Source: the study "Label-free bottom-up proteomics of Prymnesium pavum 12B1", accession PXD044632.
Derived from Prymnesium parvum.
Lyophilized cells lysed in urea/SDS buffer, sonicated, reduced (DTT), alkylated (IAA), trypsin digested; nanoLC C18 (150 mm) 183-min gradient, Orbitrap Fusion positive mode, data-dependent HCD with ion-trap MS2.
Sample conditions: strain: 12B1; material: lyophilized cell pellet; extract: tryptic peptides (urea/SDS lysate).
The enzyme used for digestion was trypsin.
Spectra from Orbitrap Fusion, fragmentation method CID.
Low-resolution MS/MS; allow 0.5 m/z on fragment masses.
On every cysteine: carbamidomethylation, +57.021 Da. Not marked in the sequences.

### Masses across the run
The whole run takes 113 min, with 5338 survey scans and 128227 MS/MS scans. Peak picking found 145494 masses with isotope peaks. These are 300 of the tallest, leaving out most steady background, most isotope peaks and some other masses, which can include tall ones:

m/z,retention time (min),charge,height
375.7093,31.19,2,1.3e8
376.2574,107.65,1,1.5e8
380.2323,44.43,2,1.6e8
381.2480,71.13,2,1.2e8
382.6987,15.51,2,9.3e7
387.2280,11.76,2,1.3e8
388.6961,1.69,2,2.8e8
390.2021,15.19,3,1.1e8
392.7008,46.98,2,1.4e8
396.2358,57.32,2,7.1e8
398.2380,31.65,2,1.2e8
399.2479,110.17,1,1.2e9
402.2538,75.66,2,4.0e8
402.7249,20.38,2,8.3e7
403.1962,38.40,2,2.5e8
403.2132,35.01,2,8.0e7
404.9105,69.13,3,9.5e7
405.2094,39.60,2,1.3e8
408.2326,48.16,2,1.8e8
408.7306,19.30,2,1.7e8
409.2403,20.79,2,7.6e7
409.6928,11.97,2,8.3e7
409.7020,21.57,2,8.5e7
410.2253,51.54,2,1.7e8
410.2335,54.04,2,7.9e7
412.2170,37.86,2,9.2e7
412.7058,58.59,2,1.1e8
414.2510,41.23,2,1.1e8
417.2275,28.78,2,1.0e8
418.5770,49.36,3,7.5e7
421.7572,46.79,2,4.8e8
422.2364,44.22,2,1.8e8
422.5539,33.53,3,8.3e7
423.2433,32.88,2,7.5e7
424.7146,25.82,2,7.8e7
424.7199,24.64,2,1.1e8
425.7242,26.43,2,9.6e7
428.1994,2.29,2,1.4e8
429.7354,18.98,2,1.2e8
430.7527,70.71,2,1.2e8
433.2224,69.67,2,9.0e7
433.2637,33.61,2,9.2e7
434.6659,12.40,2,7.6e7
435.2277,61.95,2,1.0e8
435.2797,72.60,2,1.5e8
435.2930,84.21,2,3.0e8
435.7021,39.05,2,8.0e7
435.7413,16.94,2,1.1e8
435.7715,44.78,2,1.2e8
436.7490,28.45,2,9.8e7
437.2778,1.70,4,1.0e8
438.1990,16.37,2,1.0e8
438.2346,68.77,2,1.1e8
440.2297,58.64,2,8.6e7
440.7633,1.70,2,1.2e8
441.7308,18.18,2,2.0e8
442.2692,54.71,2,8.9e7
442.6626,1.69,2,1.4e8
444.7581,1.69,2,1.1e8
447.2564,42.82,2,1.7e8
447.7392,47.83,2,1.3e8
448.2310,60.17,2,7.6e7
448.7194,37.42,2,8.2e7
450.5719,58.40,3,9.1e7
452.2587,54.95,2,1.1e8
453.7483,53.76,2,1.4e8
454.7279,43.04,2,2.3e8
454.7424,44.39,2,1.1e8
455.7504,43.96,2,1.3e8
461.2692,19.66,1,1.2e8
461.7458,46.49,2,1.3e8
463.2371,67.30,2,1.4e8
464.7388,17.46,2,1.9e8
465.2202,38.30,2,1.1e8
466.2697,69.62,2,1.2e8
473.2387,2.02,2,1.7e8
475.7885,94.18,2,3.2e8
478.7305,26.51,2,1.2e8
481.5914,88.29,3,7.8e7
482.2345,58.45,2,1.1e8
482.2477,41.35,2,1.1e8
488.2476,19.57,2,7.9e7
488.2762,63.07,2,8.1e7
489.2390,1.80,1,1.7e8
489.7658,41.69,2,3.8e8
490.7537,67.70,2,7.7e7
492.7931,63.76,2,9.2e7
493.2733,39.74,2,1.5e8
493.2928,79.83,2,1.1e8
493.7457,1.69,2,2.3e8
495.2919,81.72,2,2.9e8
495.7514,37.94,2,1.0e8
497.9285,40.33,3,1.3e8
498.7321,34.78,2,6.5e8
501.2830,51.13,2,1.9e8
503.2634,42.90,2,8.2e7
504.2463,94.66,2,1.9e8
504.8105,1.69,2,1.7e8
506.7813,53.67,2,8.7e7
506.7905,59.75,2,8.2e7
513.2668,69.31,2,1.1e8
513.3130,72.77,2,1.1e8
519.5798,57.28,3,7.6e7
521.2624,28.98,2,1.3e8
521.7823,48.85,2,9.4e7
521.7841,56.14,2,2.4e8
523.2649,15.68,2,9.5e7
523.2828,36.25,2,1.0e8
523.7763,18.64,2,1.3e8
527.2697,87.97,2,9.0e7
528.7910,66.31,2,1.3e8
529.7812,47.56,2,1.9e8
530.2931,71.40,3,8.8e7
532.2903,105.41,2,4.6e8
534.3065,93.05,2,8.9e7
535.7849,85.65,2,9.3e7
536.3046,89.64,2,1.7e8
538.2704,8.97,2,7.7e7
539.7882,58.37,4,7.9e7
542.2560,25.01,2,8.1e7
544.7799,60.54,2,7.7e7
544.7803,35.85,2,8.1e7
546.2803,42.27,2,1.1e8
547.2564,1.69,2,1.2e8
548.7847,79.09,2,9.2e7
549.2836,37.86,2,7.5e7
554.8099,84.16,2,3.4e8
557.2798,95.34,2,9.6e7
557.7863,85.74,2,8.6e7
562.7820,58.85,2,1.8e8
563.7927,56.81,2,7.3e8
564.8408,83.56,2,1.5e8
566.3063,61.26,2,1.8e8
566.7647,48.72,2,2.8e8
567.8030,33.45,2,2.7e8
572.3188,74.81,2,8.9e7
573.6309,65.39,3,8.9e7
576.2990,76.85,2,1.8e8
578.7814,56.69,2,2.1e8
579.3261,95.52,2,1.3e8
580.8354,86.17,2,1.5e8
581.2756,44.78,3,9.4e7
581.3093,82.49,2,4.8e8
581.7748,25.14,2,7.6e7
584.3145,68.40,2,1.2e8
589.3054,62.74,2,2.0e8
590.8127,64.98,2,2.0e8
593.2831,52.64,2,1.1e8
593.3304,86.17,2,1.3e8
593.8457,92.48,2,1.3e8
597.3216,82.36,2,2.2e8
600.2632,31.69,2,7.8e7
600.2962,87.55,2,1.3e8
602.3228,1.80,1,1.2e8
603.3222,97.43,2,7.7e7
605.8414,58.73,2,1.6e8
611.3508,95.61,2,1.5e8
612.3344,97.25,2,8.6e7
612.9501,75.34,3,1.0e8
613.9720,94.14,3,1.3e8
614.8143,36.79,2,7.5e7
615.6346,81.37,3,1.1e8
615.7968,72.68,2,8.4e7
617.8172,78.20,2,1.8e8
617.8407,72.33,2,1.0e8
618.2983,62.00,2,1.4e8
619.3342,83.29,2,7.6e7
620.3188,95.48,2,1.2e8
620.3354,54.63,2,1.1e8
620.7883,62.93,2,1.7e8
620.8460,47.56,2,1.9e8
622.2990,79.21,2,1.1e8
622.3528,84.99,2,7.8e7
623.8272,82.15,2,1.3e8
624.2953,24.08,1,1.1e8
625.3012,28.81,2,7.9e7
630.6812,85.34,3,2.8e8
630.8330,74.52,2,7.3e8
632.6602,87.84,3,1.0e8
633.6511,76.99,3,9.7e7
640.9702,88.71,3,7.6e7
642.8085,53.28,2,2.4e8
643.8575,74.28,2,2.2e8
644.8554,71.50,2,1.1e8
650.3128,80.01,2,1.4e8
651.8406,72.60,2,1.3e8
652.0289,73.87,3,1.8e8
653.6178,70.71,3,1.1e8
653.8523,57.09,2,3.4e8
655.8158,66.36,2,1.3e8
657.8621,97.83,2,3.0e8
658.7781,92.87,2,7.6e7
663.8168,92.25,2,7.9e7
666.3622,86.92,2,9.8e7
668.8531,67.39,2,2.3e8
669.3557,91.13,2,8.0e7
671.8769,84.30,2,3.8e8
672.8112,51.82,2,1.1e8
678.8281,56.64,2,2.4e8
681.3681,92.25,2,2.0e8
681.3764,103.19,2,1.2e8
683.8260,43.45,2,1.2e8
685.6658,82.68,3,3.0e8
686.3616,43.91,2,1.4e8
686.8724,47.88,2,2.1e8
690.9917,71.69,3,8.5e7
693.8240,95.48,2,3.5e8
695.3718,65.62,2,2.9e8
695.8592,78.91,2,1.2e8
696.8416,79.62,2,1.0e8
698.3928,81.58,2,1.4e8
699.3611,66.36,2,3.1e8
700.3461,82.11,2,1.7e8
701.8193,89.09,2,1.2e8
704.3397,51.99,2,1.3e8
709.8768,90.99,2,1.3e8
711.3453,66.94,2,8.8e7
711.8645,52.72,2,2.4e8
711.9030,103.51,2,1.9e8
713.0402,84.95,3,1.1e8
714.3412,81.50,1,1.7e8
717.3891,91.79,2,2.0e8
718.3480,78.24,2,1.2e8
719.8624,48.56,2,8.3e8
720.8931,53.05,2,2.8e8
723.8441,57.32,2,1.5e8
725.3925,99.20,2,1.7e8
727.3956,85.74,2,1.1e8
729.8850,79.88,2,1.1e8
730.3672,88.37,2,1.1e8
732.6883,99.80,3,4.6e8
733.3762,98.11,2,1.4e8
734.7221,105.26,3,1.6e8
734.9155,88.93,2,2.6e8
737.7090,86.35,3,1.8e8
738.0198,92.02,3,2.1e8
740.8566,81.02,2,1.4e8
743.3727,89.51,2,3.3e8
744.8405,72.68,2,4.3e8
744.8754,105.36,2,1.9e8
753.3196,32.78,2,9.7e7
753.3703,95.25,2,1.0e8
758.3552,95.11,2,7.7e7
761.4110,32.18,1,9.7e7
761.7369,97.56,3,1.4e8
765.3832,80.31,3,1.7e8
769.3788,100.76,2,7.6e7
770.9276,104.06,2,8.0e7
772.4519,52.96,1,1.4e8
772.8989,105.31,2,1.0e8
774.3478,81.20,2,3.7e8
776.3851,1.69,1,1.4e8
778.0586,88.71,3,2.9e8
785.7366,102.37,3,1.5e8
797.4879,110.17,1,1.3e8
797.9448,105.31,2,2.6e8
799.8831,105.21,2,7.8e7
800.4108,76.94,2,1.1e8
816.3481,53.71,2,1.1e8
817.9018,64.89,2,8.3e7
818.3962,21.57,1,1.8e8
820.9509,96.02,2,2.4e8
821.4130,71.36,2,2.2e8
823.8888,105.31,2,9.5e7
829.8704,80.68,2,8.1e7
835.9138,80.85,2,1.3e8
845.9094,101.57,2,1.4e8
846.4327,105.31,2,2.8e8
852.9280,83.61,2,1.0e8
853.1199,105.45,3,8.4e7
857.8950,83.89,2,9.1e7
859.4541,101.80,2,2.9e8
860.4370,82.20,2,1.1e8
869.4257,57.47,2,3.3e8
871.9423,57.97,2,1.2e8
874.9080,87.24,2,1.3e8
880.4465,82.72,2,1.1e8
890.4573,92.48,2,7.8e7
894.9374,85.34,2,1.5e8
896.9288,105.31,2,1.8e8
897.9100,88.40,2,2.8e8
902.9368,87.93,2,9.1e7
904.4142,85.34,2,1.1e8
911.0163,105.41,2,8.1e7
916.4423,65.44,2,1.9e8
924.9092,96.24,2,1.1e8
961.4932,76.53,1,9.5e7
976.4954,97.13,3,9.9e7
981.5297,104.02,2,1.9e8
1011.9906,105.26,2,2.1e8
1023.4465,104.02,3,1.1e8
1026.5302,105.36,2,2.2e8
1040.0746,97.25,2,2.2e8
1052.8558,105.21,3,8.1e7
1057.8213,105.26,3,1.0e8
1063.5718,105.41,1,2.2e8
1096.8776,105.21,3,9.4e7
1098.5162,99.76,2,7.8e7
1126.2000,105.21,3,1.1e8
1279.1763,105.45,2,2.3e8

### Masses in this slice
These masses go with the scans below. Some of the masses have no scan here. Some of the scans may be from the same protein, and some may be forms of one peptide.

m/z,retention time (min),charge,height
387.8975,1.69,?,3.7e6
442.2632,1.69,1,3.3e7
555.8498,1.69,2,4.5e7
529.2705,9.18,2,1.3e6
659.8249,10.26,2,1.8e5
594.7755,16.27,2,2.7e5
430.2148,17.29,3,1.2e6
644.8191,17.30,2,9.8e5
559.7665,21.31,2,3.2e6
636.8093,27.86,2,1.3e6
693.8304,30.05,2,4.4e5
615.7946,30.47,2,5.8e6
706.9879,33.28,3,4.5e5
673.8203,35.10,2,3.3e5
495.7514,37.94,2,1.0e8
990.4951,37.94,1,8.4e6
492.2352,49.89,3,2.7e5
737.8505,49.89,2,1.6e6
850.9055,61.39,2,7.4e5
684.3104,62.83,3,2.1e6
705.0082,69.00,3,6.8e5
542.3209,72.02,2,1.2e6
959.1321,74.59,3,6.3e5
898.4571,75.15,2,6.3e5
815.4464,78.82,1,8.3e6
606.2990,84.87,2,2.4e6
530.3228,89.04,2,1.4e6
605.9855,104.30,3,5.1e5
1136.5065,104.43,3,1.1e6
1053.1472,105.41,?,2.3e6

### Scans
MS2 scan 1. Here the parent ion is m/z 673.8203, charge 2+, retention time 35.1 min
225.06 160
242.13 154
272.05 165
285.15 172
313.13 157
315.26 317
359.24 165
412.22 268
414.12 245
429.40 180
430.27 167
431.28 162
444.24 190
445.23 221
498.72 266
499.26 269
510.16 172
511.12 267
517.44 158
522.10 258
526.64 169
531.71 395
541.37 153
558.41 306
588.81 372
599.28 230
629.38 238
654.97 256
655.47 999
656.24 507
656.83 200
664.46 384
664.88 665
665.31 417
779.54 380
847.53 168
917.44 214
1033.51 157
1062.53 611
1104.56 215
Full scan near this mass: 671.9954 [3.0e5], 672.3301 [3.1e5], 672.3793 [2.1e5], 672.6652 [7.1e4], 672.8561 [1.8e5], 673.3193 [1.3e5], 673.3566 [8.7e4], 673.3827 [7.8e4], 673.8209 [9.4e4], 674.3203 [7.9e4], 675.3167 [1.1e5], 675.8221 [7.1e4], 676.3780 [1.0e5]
Fragment annotation: 315.26 is y3 | 779.54 is y7 | 1062.53 is y10 | 531.71 is y10^2+ | 588.81 is y11^2+ | 285.15 is b3 | 444.24 is y4-H2O | 445.23 is y4-NH3 | 664.88 is parent-H2O^2+
Top hit: VANPGEGPYM[+15.9949]PAK, 0.90

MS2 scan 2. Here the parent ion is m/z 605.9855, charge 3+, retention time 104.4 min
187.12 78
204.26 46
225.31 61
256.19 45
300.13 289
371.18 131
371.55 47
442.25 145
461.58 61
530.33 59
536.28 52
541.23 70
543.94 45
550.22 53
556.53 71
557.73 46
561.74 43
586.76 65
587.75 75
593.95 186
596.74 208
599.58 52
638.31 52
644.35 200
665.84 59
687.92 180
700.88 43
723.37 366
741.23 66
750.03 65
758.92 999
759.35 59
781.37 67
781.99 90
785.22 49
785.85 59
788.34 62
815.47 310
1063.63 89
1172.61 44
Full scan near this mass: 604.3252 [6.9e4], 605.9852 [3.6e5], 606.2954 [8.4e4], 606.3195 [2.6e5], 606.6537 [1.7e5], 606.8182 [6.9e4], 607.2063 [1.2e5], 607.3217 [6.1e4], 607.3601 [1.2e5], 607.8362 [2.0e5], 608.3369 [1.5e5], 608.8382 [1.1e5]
Fragment annotation: 644.35 is y6 | 638.31 is y12^2+ | 687.92 is y13^2+ | 723.37 is y14^2+ | 758.92 is y15^2+ | 815.47 is y16^2+ | 187.12 is b2 | 300.13 is b3 | 371.18 is b4 | 442.25 is b5 | 541.23 is b6 | 1172.61 is b12 | 586.76 is b12^2+ | 750.03 is y15-H2O^2+
Top hit: DALAAVESVMGKPLAESK, 0.90

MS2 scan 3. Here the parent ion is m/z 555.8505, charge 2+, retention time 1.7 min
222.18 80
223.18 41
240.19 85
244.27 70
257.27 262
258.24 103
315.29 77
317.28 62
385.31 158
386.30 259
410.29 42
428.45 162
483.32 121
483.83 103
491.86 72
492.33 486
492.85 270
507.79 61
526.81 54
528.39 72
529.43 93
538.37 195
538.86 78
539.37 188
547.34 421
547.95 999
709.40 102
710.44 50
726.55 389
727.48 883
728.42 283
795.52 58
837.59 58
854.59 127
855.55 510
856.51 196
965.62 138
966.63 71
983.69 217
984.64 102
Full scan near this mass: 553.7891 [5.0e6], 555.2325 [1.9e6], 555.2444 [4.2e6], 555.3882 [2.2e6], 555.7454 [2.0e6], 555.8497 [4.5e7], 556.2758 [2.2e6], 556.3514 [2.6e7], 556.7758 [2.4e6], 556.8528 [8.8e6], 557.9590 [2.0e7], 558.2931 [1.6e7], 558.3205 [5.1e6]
Fragment annotation: 317.28 is y3 | 528.39 is y5 | 315.29 is y6^2+ | 726.55 is y7 | 854.59 is y8 | 491.86 is y9^2+ | 257.27 is b2 | 385.31 is b3 | 709.40 is y7-NH3 | 837.59 is y8-NH3 | 965.62 is y9-NH3 | 240.19 is b2-NH3 | 547.34 is parent-H2O^2+ | 710.44 is y7-NH3 13C | 966.63 is y9-NH3 13C
Top hit: KKKPTPNGLK, 0.99

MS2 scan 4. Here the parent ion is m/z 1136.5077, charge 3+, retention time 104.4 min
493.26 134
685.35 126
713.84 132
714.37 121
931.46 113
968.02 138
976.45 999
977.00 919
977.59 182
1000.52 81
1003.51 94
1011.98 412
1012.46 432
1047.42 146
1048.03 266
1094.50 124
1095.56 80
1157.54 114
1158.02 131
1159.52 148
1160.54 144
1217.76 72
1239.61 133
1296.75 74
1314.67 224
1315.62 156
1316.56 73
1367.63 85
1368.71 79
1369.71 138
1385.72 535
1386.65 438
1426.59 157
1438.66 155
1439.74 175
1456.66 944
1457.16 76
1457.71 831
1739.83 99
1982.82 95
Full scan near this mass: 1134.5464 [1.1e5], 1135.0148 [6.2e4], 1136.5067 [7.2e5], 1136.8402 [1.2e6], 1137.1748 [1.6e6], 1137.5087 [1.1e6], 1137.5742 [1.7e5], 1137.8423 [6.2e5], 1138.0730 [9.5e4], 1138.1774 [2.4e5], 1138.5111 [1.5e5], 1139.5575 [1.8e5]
Fragment annotation: 493.26 is y4 | 1159.52 is y9 | 1369.71 is y11 | 685.35 is y11^2+ | 1426.59 is y12 | 713.84 is y12^2+ | 976.45 is y18^2+ | 1011.98 is y19^2+ | 1047.42 is y20^2+ | 1157.54 is y22^2+ | 931.46 is b9 | 1094.50 is b10 | 1314.67 is b12 | 1385.72 is b13 | 1456.66 is b14 | 1296.75 is b12-H2O | 1367.63 is b13-H2O | 1438.66 is b14-H2O | 1439.74 is b14-NH3 | 1739.83 is y16 or b17 | 1095.56 is b10 13C | 1315.62 is b12 13C | 1386.65 is b13 13C
Top hit: ATPGLYNDVYGYAAPDANGAGPICETYIEGCK, 0.90

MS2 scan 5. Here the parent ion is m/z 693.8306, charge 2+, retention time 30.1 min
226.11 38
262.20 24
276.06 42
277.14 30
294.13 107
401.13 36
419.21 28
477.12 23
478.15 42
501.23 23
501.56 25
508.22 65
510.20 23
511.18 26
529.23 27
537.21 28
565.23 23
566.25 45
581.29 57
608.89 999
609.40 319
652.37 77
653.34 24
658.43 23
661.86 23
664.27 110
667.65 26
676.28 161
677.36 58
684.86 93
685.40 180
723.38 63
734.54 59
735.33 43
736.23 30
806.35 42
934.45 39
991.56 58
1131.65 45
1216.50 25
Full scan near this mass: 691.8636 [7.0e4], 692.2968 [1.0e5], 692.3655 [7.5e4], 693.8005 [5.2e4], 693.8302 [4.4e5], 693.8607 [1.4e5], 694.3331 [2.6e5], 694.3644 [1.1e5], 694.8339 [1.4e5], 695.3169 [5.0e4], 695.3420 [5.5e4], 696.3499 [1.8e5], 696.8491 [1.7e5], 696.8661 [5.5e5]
Fragment annotation: 262.20 is y2 | 478.15 is y4 | 664.27 is y6 | 806.35 is y8 | 934.45 is y10 | 991.56 is y11 | 1216.50 is y13 | 608.89 is y13^2+ | 510.20 is b6 | 581.29 is b7 | 652.37 is b8 | 723.38 is b9 | 684.86 is parent-H2O^2+ | 653.34 is b8 13C
Top hit: GLPQGGAAAGESESR, 0.99

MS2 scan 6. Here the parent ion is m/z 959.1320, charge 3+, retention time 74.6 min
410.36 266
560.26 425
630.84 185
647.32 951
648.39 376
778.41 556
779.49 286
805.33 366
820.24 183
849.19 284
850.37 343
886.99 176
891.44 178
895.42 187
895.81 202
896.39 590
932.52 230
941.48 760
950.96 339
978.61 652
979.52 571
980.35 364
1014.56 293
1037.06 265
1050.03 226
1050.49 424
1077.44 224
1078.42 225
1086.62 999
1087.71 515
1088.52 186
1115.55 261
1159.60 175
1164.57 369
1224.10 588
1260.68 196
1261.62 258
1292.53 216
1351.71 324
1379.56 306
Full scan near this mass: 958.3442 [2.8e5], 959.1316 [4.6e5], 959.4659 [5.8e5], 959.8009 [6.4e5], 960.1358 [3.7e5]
Fragment annotation: 560.26 is y4 | 647.32 is y5 | 778.41 is y6 | 849.19 is y7 | 978.61 is y8 | 1077.44 is y9 | 1164.57 is y10 | 1292.53 is y12 | 1379.56 is y13 | 895.81 is y18^2+ | 805.33 is b8 | 1086.62 is b11 | 1050.03 is b23^2+ | 1115.55 is b24^2+ | 891.44 is b20-NH3^2+ or b20-H2O^2+ | 648.39 is y5 13C | 779.49 is y6 13C | 1087.71 is b11 13C
Top hit: AAGSYNLKPLAPGGQASGASVEAMSEQQR, 0.90

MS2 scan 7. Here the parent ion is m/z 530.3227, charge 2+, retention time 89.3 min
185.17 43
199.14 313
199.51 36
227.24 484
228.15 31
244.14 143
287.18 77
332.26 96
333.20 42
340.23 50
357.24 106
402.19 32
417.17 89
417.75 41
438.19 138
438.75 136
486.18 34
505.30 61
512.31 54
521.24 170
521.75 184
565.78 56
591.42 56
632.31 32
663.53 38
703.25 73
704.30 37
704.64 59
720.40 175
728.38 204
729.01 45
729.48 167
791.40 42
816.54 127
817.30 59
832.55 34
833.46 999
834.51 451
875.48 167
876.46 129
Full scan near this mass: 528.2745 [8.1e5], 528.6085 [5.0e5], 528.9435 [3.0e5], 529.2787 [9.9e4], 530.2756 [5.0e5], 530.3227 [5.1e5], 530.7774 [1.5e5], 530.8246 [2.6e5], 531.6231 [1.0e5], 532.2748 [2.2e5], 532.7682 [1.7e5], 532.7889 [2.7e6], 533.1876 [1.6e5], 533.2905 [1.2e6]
Fragment annotation: 244.14 is y2 | 357.24 is y3 | 591.42 is y5 | 720.40 is y6 | 833.46 is y7 | 417.17 is y7^2+ | 227.24 is b2 | 632.31 is b5 | 816.54 is b7 | 199.14 is a2 | 521.24 is parent-H2O^2+ | 834.51 is y7 13C
Top hit: LILEYALPK, 0.99

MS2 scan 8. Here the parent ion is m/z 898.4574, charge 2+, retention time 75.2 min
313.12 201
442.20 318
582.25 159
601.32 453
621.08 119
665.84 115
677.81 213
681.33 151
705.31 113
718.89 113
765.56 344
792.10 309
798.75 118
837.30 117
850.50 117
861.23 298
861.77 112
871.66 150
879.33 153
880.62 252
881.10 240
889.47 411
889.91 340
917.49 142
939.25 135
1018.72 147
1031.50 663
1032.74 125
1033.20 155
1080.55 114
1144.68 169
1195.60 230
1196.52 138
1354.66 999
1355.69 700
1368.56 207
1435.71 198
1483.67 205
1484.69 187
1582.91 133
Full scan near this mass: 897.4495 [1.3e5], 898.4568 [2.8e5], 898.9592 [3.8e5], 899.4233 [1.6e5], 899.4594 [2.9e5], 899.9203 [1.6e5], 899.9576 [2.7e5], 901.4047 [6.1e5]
Fragment annotation: 601.32 is y5 | 917.49 is y9 | 1031.50 is y10 | 1144.68 is y11 | 1354.66 is y13 | 677.81 is y13^2+ | 1483.67 is y14 | 1582.91 is y15 | 792.10 is y15^2+ | 313.12 is b3 | 442.20 is b4 | 765.56 is b7 | 879.33 is b8 | 1080.55 is b11 | 1195.60 is b12 | 889.47 is parent-H2O^2+ | 1196.52 is b12 13C | 1355.69 is y13 13C | 1484.69 is y14 13C
Top hit: NVVEPLINGGSDPEVTR, 0.99

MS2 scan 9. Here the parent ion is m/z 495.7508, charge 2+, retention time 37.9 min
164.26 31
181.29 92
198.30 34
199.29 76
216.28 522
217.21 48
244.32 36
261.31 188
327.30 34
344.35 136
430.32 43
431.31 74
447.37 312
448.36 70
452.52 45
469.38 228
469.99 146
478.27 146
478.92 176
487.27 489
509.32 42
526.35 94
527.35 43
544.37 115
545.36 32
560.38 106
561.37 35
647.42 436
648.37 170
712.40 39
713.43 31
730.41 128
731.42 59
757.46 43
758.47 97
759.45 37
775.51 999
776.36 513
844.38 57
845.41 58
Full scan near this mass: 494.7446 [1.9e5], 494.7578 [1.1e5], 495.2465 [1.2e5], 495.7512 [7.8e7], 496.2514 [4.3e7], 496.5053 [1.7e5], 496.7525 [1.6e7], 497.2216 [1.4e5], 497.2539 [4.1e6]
Fragment annotation: 261.31 is y2 | 447.37 is y3 | 560.38 is y4 | 647.42 is y5 | 775.51 is y6 | 452.52 is y7^2+ | 216.28 is b2 | 344.35 is b3 | 431.31 is b4 | 544.37 is b5 | 730.41 is b6 | 844.38 is b7 | 244.32 is y2-NH3 | 430.32 is y3-NH3 | 757.46 is y6-H2O | 758.47 is y6-NH3 | 198.30 is b2-H2O | 199.29 is b2-NH3 | 327.30 is b3-NH3 | 526.35 is b5-H2O | 712.40 is b6-H2O | 448.36 is y3 13C | 545.36 is b5 13C | 561.37 is y4 13C | 648.37 is y5 13C | 731.42 is b6 13C | 759.45 is y6-NH3 13C | 776.36 is y6 13C
Top hit: SQQSLWNK, 0.99

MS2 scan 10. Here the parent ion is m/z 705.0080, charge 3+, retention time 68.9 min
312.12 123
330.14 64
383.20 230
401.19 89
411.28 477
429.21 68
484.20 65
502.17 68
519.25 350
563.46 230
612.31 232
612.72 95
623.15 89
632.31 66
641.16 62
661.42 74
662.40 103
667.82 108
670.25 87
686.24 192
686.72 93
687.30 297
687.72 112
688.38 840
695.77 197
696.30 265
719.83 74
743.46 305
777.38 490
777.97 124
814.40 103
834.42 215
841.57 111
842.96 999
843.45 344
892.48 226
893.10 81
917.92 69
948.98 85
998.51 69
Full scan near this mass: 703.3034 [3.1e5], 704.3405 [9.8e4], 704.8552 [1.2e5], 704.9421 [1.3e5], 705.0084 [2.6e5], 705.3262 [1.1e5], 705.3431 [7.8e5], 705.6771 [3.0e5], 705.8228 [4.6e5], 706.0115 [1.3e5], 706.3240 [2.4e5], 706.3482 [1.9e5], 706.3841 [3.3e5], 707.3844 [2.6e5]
Fragment annotation: 743.46 is y8 | 814.40 is y9 | 612.72 is y13^2+ | 719.83 is y15^2+ | 777.38 is y16^2+ | 842.96 is y17^2+ | 892.48 is y18^2+ | 330.14 is b3 | 429.21 is b4 | 312.12 is b3-H2O | 411.28 is b4-H2O | 401.19 is a4 | 563.46 is y12^2+ or b10^2+ | 662.40 is y14^2+ or y20^3+ | 686.24 is y7 or b13^2+
Top hit: ESLVMDDVVHSSAGPQSGVAK, 0.99

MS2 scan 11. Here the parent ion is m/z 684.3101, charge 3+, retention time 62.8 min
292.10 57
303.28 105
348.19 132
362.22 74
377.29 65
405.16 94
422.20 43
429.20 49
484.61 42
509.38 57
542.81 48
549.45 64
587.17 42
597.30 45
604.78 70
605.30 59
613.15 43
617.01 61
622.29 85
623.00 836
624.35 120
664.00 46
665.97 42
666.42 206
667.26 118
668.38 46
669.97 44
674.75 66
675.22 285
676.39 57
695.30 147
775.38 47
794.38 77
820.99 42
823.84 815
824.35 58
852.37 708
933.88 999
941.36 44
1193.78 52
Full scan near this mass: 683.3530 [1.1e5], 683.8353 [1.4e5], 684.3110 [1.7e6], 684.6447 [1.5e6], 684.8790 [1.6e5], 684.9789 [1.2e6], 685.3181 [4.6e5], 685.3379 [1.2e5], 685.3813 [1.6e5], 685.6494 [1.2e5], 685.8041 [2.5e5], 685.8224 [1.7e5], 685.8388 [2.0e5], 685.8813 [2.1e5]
Fragment annotation: 422.20 is y3 | 509.38 is y4 | 624.35 is y5 | 695.30 is y6 | 794.38 is y7 | 941.36 is y8 | 775.38 is y14^2+ | 823.84 is y15^2+ | 852.37 is y16^2+ | 933.88 is y17^2+ | 623.00 is y17^3+ | 348.19 is b3 | 676.39 is b7 | 669.97 is b13-H2O^2+ | 377.29 is a4 | 405.16 is b4 or y3-NH3
Top hit: ALYGPSSPHAEFVADSCSR, 0.99

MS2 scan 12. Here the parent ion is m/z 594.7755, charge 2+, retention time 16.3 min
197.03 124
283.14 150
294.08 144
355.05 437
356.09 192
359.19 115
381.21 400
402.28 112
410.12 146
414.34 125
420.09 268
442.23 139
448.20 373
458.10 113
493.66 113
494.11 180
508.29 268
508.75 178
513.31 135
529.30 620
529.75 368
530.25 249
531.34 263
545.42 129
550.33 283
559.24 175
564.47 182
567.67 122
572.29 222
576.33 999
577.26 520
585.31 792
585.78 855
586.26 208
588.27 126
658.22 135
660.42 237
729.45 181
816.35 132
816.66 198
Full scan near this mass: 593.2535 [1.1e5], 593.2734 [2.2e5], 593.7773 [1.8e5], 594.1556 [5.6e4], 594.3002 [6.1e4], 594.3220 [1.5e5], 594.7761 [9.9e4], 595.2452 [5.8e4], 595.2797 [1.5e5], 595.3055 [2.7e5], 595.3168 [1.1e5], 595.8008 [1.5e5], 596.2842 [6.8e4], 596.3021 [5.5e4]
Fragment annotation: 529.30 is y4 | 658.22 is y5 | 729.45 is y6 | 816.66 is y7 | 545.42 is y10^2+ | 531.34 is b6 | 660.42 is b7 | 414.34 is y3-H2O | 442.23 is b5-H2O | 513.31 is b6-H2O | 585.78 is parent-H2O^2+
Top hit: VDSASAEPEQR, 0.90

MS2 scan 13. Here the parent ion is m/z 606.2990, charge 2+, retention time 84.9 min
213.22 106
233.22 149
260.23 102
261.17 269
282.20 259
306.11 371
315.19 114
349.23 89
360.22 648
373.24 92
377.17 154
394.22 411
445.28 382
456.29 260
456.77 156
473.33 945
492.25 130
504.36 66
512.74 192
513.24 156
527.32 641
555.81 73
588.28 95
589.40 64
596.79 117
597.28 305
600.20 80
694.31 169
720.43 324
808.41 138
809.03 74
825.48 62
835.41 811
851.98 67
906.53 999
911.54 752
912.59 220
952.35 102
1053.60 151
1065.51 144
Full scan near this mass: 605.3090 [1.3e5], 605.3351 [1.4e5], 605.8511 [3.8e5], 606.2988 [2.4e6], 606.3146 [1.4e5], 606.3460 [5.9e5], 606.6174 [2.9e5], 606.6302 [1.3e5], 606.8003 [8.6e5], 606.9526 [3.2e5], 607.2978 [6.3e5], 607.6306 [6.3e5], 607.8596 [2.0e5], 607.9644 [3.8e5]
Fragment annotation: 260.23 is y2 | 373.24 is y3 | 504.36 is y4 | 720.43 is y6 | 835.41 is y7 | 906.53 is y8 | 1053.60 is y9 | 527.32 is y9^2+ | 555.81 is y10^2+ | 306.11 is b3 | 377.17 is b4 | 492.25 is b5 | 952.35 is b9 | 1065.51 is b10 | 588.28 is y5-NH3 | 349.23 is a4 | 597.28 is parent-H2O^2+
Top hit: TGFADDTMLLK, 0.99

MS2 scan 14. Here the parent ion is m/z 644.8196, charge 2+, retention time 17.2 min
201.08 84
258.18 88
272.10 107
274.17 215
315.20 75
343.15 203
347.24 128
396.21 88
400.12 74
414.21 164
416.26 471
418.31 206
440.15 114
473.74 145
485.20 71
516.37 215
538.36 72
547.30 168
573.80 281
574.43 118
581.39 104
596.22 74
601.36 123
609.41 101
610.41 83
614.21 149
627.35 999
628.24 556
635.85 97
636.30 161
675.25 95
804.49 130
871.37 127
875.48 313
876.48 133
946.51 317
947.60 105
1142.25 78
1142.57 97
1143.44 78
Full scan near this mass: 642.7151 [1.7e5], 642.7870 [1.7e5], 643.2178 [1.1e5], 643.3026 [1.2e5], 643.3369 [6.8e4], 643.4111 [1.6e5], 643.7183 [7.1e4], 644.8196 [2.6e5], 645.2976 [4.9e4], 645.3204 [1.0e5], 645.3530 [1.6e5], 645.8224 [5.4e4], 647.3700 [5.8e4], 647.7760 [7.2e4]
Fragment annotation: 347.24 is y3 | 418.31 is y4 | 547.30 is y5 | 675.25 is y6 | 804.49 is y7 | 875.48 is y8 | 946.51 is y9 | 473.74 is y9^2+ | 538.36 is y10^2+ | 573.80 is y11^2+ | 609.41 is y12^2+ | 343.15 is b4 | 414.21 is b5 | 485.20 is b6 | 614.21 is b7 | 871.37 is b9 | 1142.57 is b12 | 258.18 is y2-H2O | 400.12 is y4-H2O | 396.21 is b5-H2O | 596.22 is b7-H2O | 315.20 is a4 | 635.85 is parent-H2O^2+ | 876.48 is y8 13C | 947.60 is y9 13C | 1143.44 is b12 13C
Top hit: AAAEAAEKEAAEK, 0.99

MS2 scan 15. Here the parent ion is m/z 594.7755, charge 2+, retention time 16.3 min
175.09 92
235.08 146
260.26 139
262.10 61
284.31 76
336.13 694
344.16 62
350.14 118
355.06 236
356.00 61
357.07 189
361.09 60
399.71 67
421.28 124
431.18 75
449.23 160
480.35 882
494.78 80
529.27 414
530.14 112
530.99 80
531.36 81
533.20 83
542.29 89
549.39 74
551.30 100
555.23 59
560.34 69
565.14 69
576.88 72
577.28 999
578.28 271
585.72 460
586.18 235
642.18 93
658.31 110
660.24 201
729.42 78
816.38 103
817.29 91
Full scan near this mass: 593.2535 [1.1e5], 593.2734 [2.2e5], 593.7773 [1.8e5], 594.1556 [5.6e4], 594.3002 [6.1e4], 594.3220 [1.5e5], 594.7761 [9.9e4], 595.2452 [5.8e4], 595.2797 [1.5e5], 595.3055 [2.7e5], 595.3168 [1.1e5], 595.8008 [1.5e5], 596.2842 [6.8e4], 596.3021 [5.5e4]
Same precursor as scan 12 and at about the same time. Shared peaks include that scan's b7, y4, y5 and y7.
Fragment annotation: 175.09 is y1 | 529.27 is y4 | 658.31 is y5 | 816.38 is y7 | 660.24 is b7 | 399.71 is y7-H2O^2+ | 355.06 is b4-H2O | 642.18 is b7-H2O | 585.72 is parent-H2O^2+ | 356.00 is b4-H2O 13C | 530.14 is y4 13C
Top hit: VDSASAEPEQR, 0.85

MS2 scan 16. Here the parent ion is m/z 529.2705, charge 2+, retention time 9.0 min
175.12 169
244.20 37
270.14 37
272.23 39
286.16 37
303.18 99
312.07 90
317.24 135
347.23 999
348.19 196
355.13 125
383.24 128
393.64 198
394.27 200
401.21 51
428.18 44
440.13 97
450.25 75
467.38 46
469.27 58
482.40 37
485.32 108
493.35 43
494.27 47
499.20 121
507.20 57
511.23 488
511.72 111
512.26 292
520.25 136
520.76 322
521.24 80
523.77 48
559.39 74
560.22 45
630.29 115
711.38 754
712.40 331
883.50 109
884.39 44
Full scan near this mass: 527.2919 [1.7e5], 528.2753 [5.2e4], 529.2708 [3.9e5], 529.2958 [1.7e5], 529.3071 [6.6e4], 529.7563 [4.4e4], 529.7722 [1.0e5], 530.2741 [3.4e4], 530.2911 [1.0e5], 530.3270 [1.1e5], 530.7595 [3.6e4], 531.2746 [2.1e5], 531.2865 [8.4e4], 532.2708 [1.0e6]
Fragment annotation: 175.12 is y1 | 347.23 is y3 | 559.39 is y5 | 630.29 is y6 | 393.64 is y7^2+ | 272.23 is b3 | 428.18 is b4 | 499.20 is b5 | 711.38 is b7 | 883.50 is b9 | 482.40 is b5-NH3 | 244.20 is a3 | 520.76 is parent-H2O^2+ | 712.40 is b7 13C
Top hit: VGDRAPDTAR, 0.99

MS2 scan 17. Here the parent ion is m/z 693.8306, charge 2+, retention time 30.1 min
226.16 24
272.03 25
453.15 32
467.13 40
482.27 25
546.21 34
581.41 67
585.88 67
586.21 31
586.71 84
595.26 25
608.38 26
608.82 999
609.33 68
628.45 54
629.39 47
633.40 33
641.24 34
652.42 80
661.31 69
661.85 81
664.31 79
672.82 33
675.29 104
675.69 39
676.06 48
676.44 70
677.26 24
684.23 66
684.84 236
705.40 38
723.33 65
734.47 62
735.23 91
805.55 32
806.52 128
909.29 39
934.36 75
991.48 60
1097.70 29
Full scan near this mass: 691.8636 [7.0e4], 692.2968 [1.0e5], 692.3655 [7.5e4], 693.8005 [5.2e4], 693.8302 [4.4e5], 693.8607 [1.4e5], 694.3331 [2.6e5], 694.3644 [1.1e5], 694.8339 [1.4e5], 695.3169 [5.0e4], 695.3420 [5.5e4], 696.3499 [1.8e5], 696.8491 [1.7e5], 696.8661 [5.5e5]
The same precursor as scan 5 and at about the same time. Shared peaks include scan 5's b7, b8, b9, y6, y8, y10, y11 and y13^2+.
Fragment annotation: 664.31 is y6 | 735.23 is y7 | 806.52 is y8 | 934.36 is y10 | 991.48 is y11 | 608.82 is y13^2+ | 453.15 is b5 | 581.41 is b7 | 652.42 is b8 | 723.33 is b9 | 909.29 is b11 | 705.40 is b9-H2O | 482.27 is a6 | 684.84 is parent-H2O^2+
Top hit: GLPQGGAAAGESESR, 0.99

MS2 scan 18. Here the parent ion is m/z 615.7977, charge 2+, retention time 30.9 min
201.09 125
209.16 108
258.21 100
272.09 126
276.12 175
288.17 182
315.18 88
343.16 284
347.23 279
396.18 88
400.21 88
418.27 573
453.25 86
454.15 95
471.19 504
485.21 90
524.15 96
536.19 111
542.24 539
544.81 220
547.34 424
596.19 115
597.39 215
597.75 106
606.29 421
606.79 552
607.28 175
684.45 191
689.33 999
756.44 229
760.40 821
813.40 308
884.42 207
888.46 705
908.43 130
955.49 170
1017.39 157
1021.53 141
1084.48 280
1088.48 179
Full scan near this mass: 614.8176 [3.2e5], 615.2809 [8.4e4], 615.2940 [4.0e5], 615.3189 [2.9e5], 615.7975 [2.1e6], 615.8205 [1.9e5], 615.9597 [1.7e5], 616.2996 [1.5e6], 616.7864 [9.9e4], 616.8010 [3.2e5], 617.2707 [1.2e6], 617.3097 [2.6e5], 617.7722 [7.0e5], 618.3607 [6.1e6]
Fragment annotation: 276.12 is y2 | 347.23 is y3 | 418.27 is y4 | 547.34 is y5 | 689.33 is y7 | 760.40 is y8 | 888.46 is y9 | 1017.39 is y10 | 1088.48 is y11 | 544.81 is y11^2+ | 343.16 is b4 | 471.19 is b5 | 542.24 is b6 | 684.45 is b8 | 813.40 is b9 | 884.42 is b10 | 955.49 is b11 | 1084.48 is b12 | 258.21 is y2-H2O | 400.21 is y4-H2O | 453.25 is b5-H2O | 454.15 is b5-NH3 | 596.19 is b7-NH3 | 315.18 is a4 | 606.79 is parent-H2O^2+
Top hit: AAAEQAAAEAAEK, 0.99

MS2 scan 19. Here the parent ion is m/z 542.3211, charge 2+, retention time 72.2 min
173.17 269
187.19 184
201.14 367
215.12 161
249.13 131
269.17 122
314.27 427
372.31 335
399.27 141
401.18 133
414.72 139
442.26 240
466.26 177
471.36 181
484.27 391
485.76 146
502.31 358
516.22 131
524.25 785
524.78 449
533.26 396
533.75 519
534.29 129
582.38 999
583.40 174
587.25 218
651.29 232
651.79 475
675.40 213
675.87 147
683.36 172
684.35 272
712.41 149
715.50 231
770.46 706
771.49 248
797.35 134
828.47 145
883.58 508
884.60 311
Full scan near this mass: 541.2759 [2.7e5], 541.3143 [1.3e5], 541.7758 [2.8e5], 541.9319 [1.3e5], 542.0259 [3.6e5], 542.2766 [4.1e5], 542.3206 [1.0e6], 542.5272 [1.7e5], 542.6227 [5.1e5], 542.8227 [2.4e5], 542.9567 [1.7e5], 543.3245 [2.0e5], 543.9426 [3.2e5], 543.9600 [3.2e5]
Fragment annotation: 372.31 is y4 | 582.38 is y6 | 683.36 is y7 | 770.46 is y8 | 883.58 is y9 | 442.26 is y9^2+ | 201.14 is b2 | 314.27 is b3 | 401.18 is b4 | 502.31 is b5 | 712.41 is b7 | 484.27 is b5-H2O | 173.17 is a2 | 533.26 is parent-H2O^2+ | 583.40 is y6 13C | 771.49 is y8 13C | 884.60 is y9 13C
Top hit: SLLSTPLPGAK, 0.99

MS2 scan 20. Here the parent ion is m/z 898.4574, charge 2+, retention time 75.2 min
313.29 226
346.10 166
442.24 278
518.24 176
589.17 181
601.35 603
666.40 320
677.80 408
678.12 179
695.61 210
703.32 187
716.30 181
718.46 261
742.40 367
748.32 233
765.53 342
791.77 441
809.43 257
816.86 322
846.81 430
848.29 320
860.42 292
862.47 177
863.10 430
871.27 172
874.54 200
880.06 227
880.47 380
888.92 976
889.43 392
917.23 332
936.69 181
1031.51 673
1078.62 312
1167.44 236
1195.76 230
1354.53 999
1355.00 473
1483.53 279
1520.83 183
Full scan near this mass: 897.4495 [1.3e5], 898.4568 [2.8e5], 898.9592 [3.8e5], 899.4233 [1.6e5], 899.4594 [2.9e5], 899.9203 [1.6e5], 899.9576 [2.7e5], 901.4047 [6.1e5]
Same precursor as scan 8 and at about the same time. Shared peaks include that scan's b12, y5, y9, y10, y13, y13^2+, y14 and y15^2+.
Fragment annotation: 601.35 is y5 | 716.30 is y6 | 860.42 is y8 | 917.23 is y9 | 1031.51 is y10 | 1354.53 is y13 | 677.80 is y13^2+ | 1483.53 is y14 | 742.40 is y14^2+ | 791.77 is y15^2+ | 313.29 is b3 | 442.24 is b4 | 765.53 is b7 | 936.69 is b9 | 1195.76 is b12 | 1520.83 is b15 | 748.32 is b7-NH3 | 862.47 is b8-NH3 | 889.43 is parent-H2O^2+
Top hit: NVVEPLINGGSDPEVTR, 0.99

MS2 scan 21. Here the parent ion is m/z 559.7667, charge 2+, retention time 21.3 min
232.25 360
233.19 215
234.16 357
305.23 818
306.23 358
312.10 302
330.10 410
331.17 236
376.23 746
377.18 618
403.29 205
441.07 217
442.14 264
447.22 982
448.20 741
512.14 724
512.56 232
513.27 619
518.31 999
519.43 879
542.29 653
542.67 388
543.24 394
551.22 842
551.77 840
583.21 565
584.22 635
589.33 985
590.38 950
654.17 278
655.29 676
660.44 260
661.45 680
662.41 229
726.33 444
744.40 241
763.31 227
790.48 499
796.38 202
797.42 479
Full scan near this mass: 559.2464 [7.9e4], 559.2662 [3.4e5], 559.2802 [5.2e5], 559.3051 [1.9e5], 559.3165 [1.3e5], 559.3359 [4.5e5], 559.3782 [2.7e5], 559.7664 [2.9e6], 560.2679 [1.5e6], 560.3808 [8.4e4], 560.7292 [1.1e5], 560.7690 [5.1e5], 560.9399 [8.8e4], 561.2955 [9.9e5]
Fragment annotation: 234.16 is y2 | 305.23 is y3 | 376.23 is y4 | 447.22 is y5 | 518.31 is y6 | 589.33 is y7 | 660.44 is y8 | 330.10 is b3 | 312.10 is b3-H2O | 441.07 is b4-H2O | 442.14 is b4-NH3 | 583.21 is b6-H2O | 796.38 is b9-H2O
Top hit: EAEEAAAAAASK, 0.99

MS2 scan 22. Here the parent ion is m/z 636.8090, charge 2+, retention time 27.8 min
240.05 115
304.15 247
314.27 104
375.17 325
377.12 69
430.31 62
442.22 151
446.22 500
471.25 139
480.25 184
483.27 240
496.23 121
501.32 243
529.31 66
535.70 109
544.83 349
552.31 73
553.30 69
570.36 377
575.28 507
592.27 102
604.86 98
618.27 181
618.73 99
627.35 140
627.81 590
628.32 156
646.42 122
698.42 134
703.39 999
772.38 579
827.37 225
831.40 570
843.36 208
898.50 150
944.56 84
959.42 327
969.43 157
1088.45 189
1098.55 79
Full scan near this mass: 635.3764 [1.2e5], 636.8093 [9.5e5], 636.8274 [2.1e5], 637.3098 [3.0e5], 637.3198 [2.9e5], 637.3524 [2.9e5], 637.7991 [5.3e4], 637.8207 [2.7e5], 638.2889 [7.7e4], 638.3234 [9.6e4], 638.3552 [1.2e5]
Fragment annotation: 304.15 is y2 | 375.17 is y3 | 446.22 is y4 | 575.28 is y5 | 646.42 is y6 | 703.39 is y7 | 831.40 is y8 | 959.42 is y9 | 480.25 is y9^2+ | 1088.45 is y10 | 544.83 is y10^2+ | 314.27 is b3 | 442.22 is b4 | 570.36 is b5 | 627.35 is b6 | 698.42 is b7 | 827.37 is b8 | 898.50 is b9 | 969.43 is b10 | 1098.55 is b11 | 471.25 is y9-H2O^2+ | 535.70 is y10-H2O^2+ | 592.27 is y11-H2O^2+ | 552.31 is b5-H2O | 627.81 is parent-H2O^2+
Top hit: ALEQQGAEAAER, 0.99

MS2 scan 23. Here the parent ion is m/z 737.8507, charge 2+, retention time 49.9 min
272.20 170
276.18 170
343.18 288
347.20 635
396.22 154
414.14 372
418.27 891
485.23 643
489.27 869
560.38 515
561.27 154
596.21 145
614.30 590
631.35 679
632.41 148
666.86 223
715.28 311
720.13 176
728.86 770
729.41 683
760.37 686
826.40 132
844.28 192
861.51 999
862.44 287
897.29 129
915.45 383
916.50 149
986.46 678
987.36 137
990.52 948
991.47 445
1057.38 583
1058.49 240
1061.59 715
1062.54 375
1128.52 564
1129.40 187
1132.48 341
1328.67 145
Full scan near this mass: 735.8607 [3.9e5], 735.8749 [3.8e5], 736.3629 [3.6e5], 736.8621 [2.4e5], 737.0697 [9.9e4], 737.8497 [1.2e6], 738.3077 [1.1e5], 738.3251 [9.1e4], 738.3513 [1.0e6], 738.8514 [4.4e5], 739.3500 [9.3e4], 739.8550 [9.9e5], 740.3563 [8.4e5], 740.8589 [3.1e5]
Fragment annotation: 276.18 is y2 | 347.20 is y3 | 418.27 is y4 | 489.27 is y5 | 560.38 is y6 | 631.35 is y7 | 760.37 is y8 | 861.51 is y9 | 990.52 is y10 | 1061.59 is y11 | 1132.48 is y12 | 666.86 is y14^2+ | 343.18 is b4 | 414.14 is b5 | 485.23 is b6 | 614.30 is b7 | 715.28 is b8 | 844.28 is b9 | 915.45 is b10 | 986.46 is b11 | 1057.38 is b12 | 1128.52 is b13 | 1328.67 is b15 | 396.22 is b5-H2O | 596.21 is b7-H2O | 826.40 is b9-H2O | 897.29 is b10-H2O | 728.86 is parent-H2O^2+ | 561.27 is y6 13C | 632.41 is y7 13C | 862.44 is y9 13C | 916.50 is b10 13C | 987.36 is b11 13C | 991.47 is y10 13C | 1058.49 is b12 13C | 1062.54 is y11 13C | 1129.40 is b13 13C
Top hit: AAAEAAETEAAAAAEK, 0.99

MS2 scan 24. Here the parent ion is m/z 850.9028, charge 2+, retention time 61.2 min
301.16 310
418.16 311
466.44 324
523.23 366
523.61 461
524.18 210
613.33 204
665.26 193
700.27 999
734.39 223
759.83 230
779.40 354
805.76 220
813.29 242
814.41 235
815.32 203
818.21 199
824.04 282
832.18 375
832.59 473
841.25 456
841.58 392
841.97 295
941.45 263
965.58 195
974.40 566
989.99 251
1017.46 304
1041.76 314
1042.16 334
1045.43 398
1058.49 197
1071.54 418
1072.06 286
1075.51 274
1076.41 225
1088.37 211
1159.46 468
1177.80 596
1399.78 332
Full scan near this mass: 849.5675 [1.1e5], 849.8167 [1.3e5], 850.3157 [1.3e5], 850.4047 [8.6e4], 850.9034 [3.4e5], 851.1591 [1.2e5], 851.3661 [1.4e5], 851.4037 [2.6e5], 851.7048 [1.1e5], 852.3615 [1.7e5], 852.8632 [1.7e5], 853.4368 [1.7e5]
Against scan 18, this peptide measures about 470.21 Da heavier. Recurring here: scan 18's b9, y4, y10 and y11. Moved by the same mass: that scan's b5 to 941.45 (b10 here), y7 to 1159.46 (y12 here).
Fragment annotation: 418.16 is y4 | 1017.46 is y10 | 1088.37 is y11 | 1159.46 is y12 | 613.33 is b7 | 813.29 is b9 | 941.45 is b10 | 841.58 is parent-H2O^2+
Top hit: AAAEQAAAEQAAAEAAEK, 0.90

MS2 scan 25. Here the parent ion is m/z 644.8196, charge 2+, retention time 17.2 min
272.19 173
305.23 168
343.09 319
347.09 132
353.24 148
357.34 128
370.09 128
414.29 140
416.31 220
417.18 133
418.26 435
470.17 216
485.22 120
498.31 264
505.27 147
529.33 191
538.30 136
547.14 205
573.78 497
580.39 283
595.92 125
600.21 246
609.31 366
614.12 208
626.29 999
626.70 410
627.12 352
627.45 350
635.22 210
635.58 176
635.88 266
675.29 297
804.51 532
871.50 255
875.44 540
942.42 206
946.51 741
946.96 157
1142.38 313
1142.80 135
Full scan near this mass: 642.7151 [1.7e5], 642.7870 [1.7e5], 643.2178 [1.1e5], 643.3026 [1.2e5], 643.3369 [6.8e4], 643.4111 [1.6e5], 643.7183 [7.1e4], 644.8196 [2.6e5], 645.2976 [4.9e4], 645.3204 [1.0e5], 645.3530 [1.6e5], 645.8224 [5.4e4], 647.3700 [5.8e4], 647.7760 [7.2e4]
Same precursor as scan 14 and at about the same time. Recurring here: scan 14's y5, y6, y7, y8, y9, y10^2+, y11^2+ and y12^2+.
Fragment annotation: 347.09 is y3 | 418.26 is y4 | 547.14 is y5 | 675.29 is y6 | 804.51 is y7 | 875.44 is y8 | 946.51 is y9 | 538.30 is y10^2+ | 573.78 is y11^2+ | 609.31 is y12^2+ | 343.09 is b4 | 414.29 is b5 | 485.22 is b6 | 614.12 is b7 | 871.50 is b9 | 942.42 is b10 | 1142.38 is b12 | 529.33 is y10-H2O^2+ or y5-H2O | 635.88 is parent-H2O^2+
Top hit: AAAEAAEKEAAEK, 0.99

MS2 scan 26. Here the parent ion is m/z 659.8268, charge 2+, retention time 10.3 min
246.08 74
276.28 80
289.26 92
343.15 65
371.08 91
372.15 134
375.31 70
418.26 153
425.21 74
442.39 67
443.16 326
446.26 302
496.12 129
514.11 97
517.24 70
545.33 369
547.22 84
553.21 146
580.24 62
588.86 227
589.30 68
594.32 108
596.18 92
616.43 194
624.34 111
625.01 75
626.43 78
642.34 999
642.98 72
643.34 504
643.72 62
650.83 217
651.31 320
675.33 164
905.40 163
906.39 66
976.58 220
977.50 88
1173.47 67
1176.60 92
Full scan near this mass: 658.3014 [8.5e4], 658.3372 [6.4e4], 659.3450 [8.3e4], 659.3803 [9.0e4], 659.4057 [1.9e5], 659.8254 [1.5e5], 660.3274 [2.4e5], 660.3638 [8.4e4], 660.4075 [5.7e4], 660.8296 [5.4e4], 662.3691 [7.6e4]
Fragment annotation: 276.28 is y2 | 418.26 is y4 | 547.22 is y5 | 675.33 is y6 | 905.40 is y8 | 976.58 is y9 | 553.21 is y10^2+ | 1176.60 is y11 | 588.86 is y11^2+ | 624.34 is y12^2+ | 343.15 is b4 | 650.83 is parent-H2O^2+ | 906.39 is y8 13C | 977.50 is y9 13C
Top hit: AAAEATEKEAAEK, 0.99

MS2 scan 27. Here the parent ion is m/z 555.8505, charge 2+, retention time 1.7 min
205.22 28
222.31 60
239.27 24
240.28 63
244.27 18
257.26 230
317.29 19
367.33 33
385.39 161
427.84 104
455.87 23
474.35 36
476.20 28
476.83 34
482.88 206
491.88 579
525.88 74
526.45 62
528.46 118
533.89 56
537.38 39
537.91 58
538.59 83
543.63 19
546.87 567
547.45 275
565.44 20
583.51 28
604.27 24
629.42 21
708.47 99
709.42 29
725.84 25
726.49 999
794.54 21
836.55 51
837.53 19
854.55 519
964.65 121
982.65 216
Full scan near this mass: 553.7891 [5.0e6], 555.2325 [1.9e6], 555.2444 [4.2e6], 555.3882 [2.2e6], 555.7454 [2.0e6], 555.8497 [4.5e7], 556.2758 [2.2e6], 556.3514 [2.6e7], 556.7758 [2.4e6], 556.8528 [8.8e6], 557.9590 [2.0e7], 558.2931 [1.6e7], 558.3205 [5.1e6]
Same precursor as scan 3 and at about the same time. Shared peaks include scan 3's b2, b3, y3, y5, y7, y8 and y9^2+.
Fragment annotation: 317.29 is y3 | 528.46 is y5 | 629.42 is y6 | 726.49 is y7 | 854.55 is y8 | 427.84 is y8^2+ | 982.65 is y9 | 491.88 is y9^2+ | 257.26 is b2 | 385.39 is b3 | 583.51 is b5 | 794.54 is b7 | 964.65 is b9 | 708.47 is y7-H2O | 836.55 is y8-H2O | 239.27 is b2-H2O | 240.28 is b2-NH3 | 367.33 is b3-H2O | 565.44 is b5-H2O | 482.88 is b9^2+ or y9-H2O^2+ | 546.87 is parent-H2O^2+
Top hit: KKKPTPNGLK, 0.99

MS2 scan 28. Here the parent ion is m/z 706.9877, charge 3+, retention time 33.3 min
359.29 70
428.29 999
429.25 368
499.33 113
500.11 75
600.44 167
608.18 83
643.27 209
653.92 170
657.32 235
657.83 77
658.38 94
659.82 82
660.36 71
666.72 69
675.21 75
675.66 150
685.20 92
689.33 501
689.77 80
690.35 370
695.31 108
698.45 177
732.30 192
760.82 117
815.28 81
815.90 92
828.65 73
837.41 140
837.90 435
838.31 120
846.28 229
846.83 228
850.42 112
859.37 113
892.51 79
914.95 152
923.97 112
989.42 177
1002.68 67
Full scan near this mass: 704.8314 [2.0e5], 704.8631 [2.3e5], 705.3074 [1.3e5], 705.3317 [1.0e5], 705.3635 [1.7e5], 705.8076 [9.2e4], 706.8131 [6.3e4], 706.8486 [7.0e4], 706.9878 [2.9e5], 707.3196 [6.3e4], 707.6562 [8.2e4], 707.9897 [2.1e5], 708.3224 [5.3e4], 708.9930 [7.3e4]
Fragment annotation: 428.29 is y4 | 499.33 is y5 | 600.44 is y6 | 657.32 is y7 | 815.28 is y17^2+ | 859.37 is y18^2+ | 989.42 is y20^2+ | 659.82 is y20^3+ | 675.66 is b14^2+ | 732.30 is b15^2+ | 846.28 is b18^2+ | 837.41 is b18-H2O^2+ | 429.25 is y4 13C
Top hit: AAMESGSSSSHTSELGTAPPSK, 0.90

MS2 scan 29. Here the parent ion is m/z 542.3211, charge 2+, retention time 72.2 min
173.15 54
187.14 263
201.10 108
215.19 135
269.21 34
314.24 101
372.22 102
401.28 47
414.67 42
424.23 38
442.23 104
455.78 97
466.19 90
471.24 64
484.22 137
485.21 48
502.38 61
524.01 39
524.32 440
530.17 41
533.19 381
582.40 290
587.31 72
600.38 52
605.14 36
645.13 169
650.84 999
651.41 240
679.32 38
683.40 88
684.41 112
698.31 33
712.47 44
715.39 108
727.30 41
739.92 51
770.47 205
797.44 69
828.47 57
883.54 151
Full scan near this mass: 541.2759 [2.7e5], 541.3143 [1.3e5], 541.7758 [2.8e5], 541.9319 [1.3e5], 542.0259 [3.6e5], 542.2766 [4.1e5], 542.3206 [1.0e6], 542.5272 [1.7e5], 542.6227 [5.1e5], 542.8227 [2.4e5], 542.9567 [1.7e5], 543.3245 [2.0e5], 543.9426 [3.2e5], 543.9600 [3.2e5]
The same precursor as scan 19 and at about the same time. Shared peaks include scan 19's b5, b7, y4, y6, y7, y8, y9 and y9^2+.
Fragment annotation: 372.22 is y4 | 582.40 is y6 | 683.40 is y7 | 770.47 is y8 | 883.54 is y9 | 442.23 is y9^2+ | 201.10 is b2 | 314.24 is b3 | 401.28 is b4 | 502.38 is b5 | 712.47 is b7 | 484.22 is b5-H2O | 173.15 is a2 | 684.41 is a7 | 533.19 is parent-H2O^2+ | 485.21 is b5-H2O 13C
Top hit: SLLSTPLPGAK, 0.99

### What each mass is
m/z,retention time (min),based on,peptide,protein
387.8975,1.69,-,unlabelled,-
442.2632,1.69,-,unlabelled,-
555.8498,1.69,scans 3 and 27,KKKPTPNGLK,Uncharacterized protein (A0AB34IJ36)
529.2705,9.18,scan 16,VGDRAPDTAR,Uncharacterized protein (A0AB34IJ36)
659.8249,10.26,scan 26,AAAEATEKEAAEK,Rab-GAP TBC domain-containing protein (A0AB34JGK5)
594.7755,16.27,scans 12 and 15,VDSASAEPEQR,Uncharacterized protein (A0AB34K5K9)
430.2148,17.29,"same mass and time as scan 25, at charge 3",AAAEAAEKEAAEK,Rab-GAP TBC domain-containing protein (A0AB34JGK5)
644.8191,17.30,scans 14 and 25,AAAEAAEKEAAEK,Rab-GAP TBC domain-containing protein (A0AB34JGK5)
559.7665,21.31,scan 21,EAEEAAAAAASK,Inorganic phosphate transporter (A0AB34JQ98)
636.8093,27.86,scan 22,ALEQQGAEAAER,Rab-GAP TBC domain-containing protein (A0AB34JGK5)
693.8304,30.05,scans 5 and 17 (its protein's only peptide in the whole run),GLPQGGAAAGESESR,DUF1995 domain-containing protein (A0AB34JKI4) (rests on one peptide)
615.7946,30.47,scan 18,AAAEQAAAEAAEK,Rab-GAP TBC domain-containing protein (A0AB34JGK5)
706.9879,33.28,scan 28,AAMESGSSSSHTSELGTAPPSK,Rab-GAP TBC domain-containing protein (A0AB34JGK5)
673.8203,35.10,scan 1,VANPGEGPYM[+15.9949]PAK,Inorganic phosphate transporter (A0AB34JQ98)
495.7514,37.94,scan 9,SQQSLWNK,Uncharacterized protein (A0AB34IJ36)
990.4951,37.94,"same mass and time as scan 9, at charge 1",SQQSLWNK,Uncharacterized protein (A0AB34IJ36)
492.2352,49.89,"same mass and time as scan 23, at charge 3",AAAEAAETEAAAAAEK,Rab-GAP TBC domain-containing protein (A0AB34JGK5)
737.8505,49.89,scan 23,AAAEAAETEAAAAAEK,Rab-GAP TBC domain-containing protein (A0AB34JGK5)
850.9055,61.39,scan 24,AAAEQAAAEQAAAEAAEK,Rab-GAP TBC domain-containing protein (A0AB34JGK5)
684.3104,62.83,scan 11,ALYGPSSPHAEFVADSCSR,Solute carrier family 5 member 8 (A0AB34J891)
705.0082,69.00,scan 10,ESLVMDDVVHSSAGPQSGVAK,Rab-GAP TBC domain-containing protein (A0AB34JGK5)
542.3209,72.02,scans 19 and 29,SLLSTPLPGAK,Rab-GAP TBC domain-containing protein (A0AB34JGK5)
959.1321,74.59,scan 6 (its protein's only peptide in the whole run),AAGSYNLKPLAPGGQASGASVEAMSEQQR,S1 motif domain-containing protein (A0AB34JMS4) (rests on one peptide)
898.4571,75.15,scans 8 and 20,NVVEPLINGGSDPEVTR,Uncharacterized protein (A0AB34K5K9)
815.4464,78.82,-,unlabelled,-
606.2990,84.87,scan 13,TGFADDTMLLK,Solute carrier family 5 member 8 (A0AB34J891)
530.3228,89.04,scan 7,LILEYALPK,Solute carrier family 5 member 8 (A0AB34J891)
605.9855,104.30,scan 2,DALAAVESVMGKPLAESK,Aldehyde dehydrogenase domain-containing protein (A0AB34JZK6)
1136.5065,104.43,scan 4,ATPGLYNDVYGYAAPDANGAGPICETYIEGCK,Solute carrier family 5 member 8 (A0AB34J891)
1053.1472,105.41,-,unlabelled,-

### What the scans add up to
- Scans 1 and 21: 2 peptides of Inorganic phosphate transporter (AB1Y20_018561, A0AB34JQ98). These scans cover residues 90-102 and 198-209 of its 211 residues.
- Scans 3, 9, 16 and 27: 3 peptides of Uncharacterized protein (AB1Y20_013620, A0AB34IJ36). These scans cover residues 54-63, 67-76 and 83-90 of its 95 residues.
- Scans 4, 7, 11 and 13: 4 peptides of Solute carrier family 5 member 8 (AB1Y20_003978, A0AB34J891). These scans cover residues 129-160, 516-534, 643-653 and 722-730 of its 848 residues.
- Scans 8, 12, 15 and 20: 2 peptides of Uncharacterized protein (AB1Y20_000524, A0AB34K5K9). These scans cover residues 461-477 and 747-757 of its 792 residues.
- Scans 10, 14, 18, 19, 22, 23, 24, 25, 26, 28 and 29: 9 peptides of Rab-GAP TBC domain-containing protein (AB1Y20_022268, A0AB34JGK5). These scans cover residues 123-138, 152-164, 214-226, 497-509, 587-604, 625-646, 668-679, 950-960 and 1367-1387 of its 1423 residues.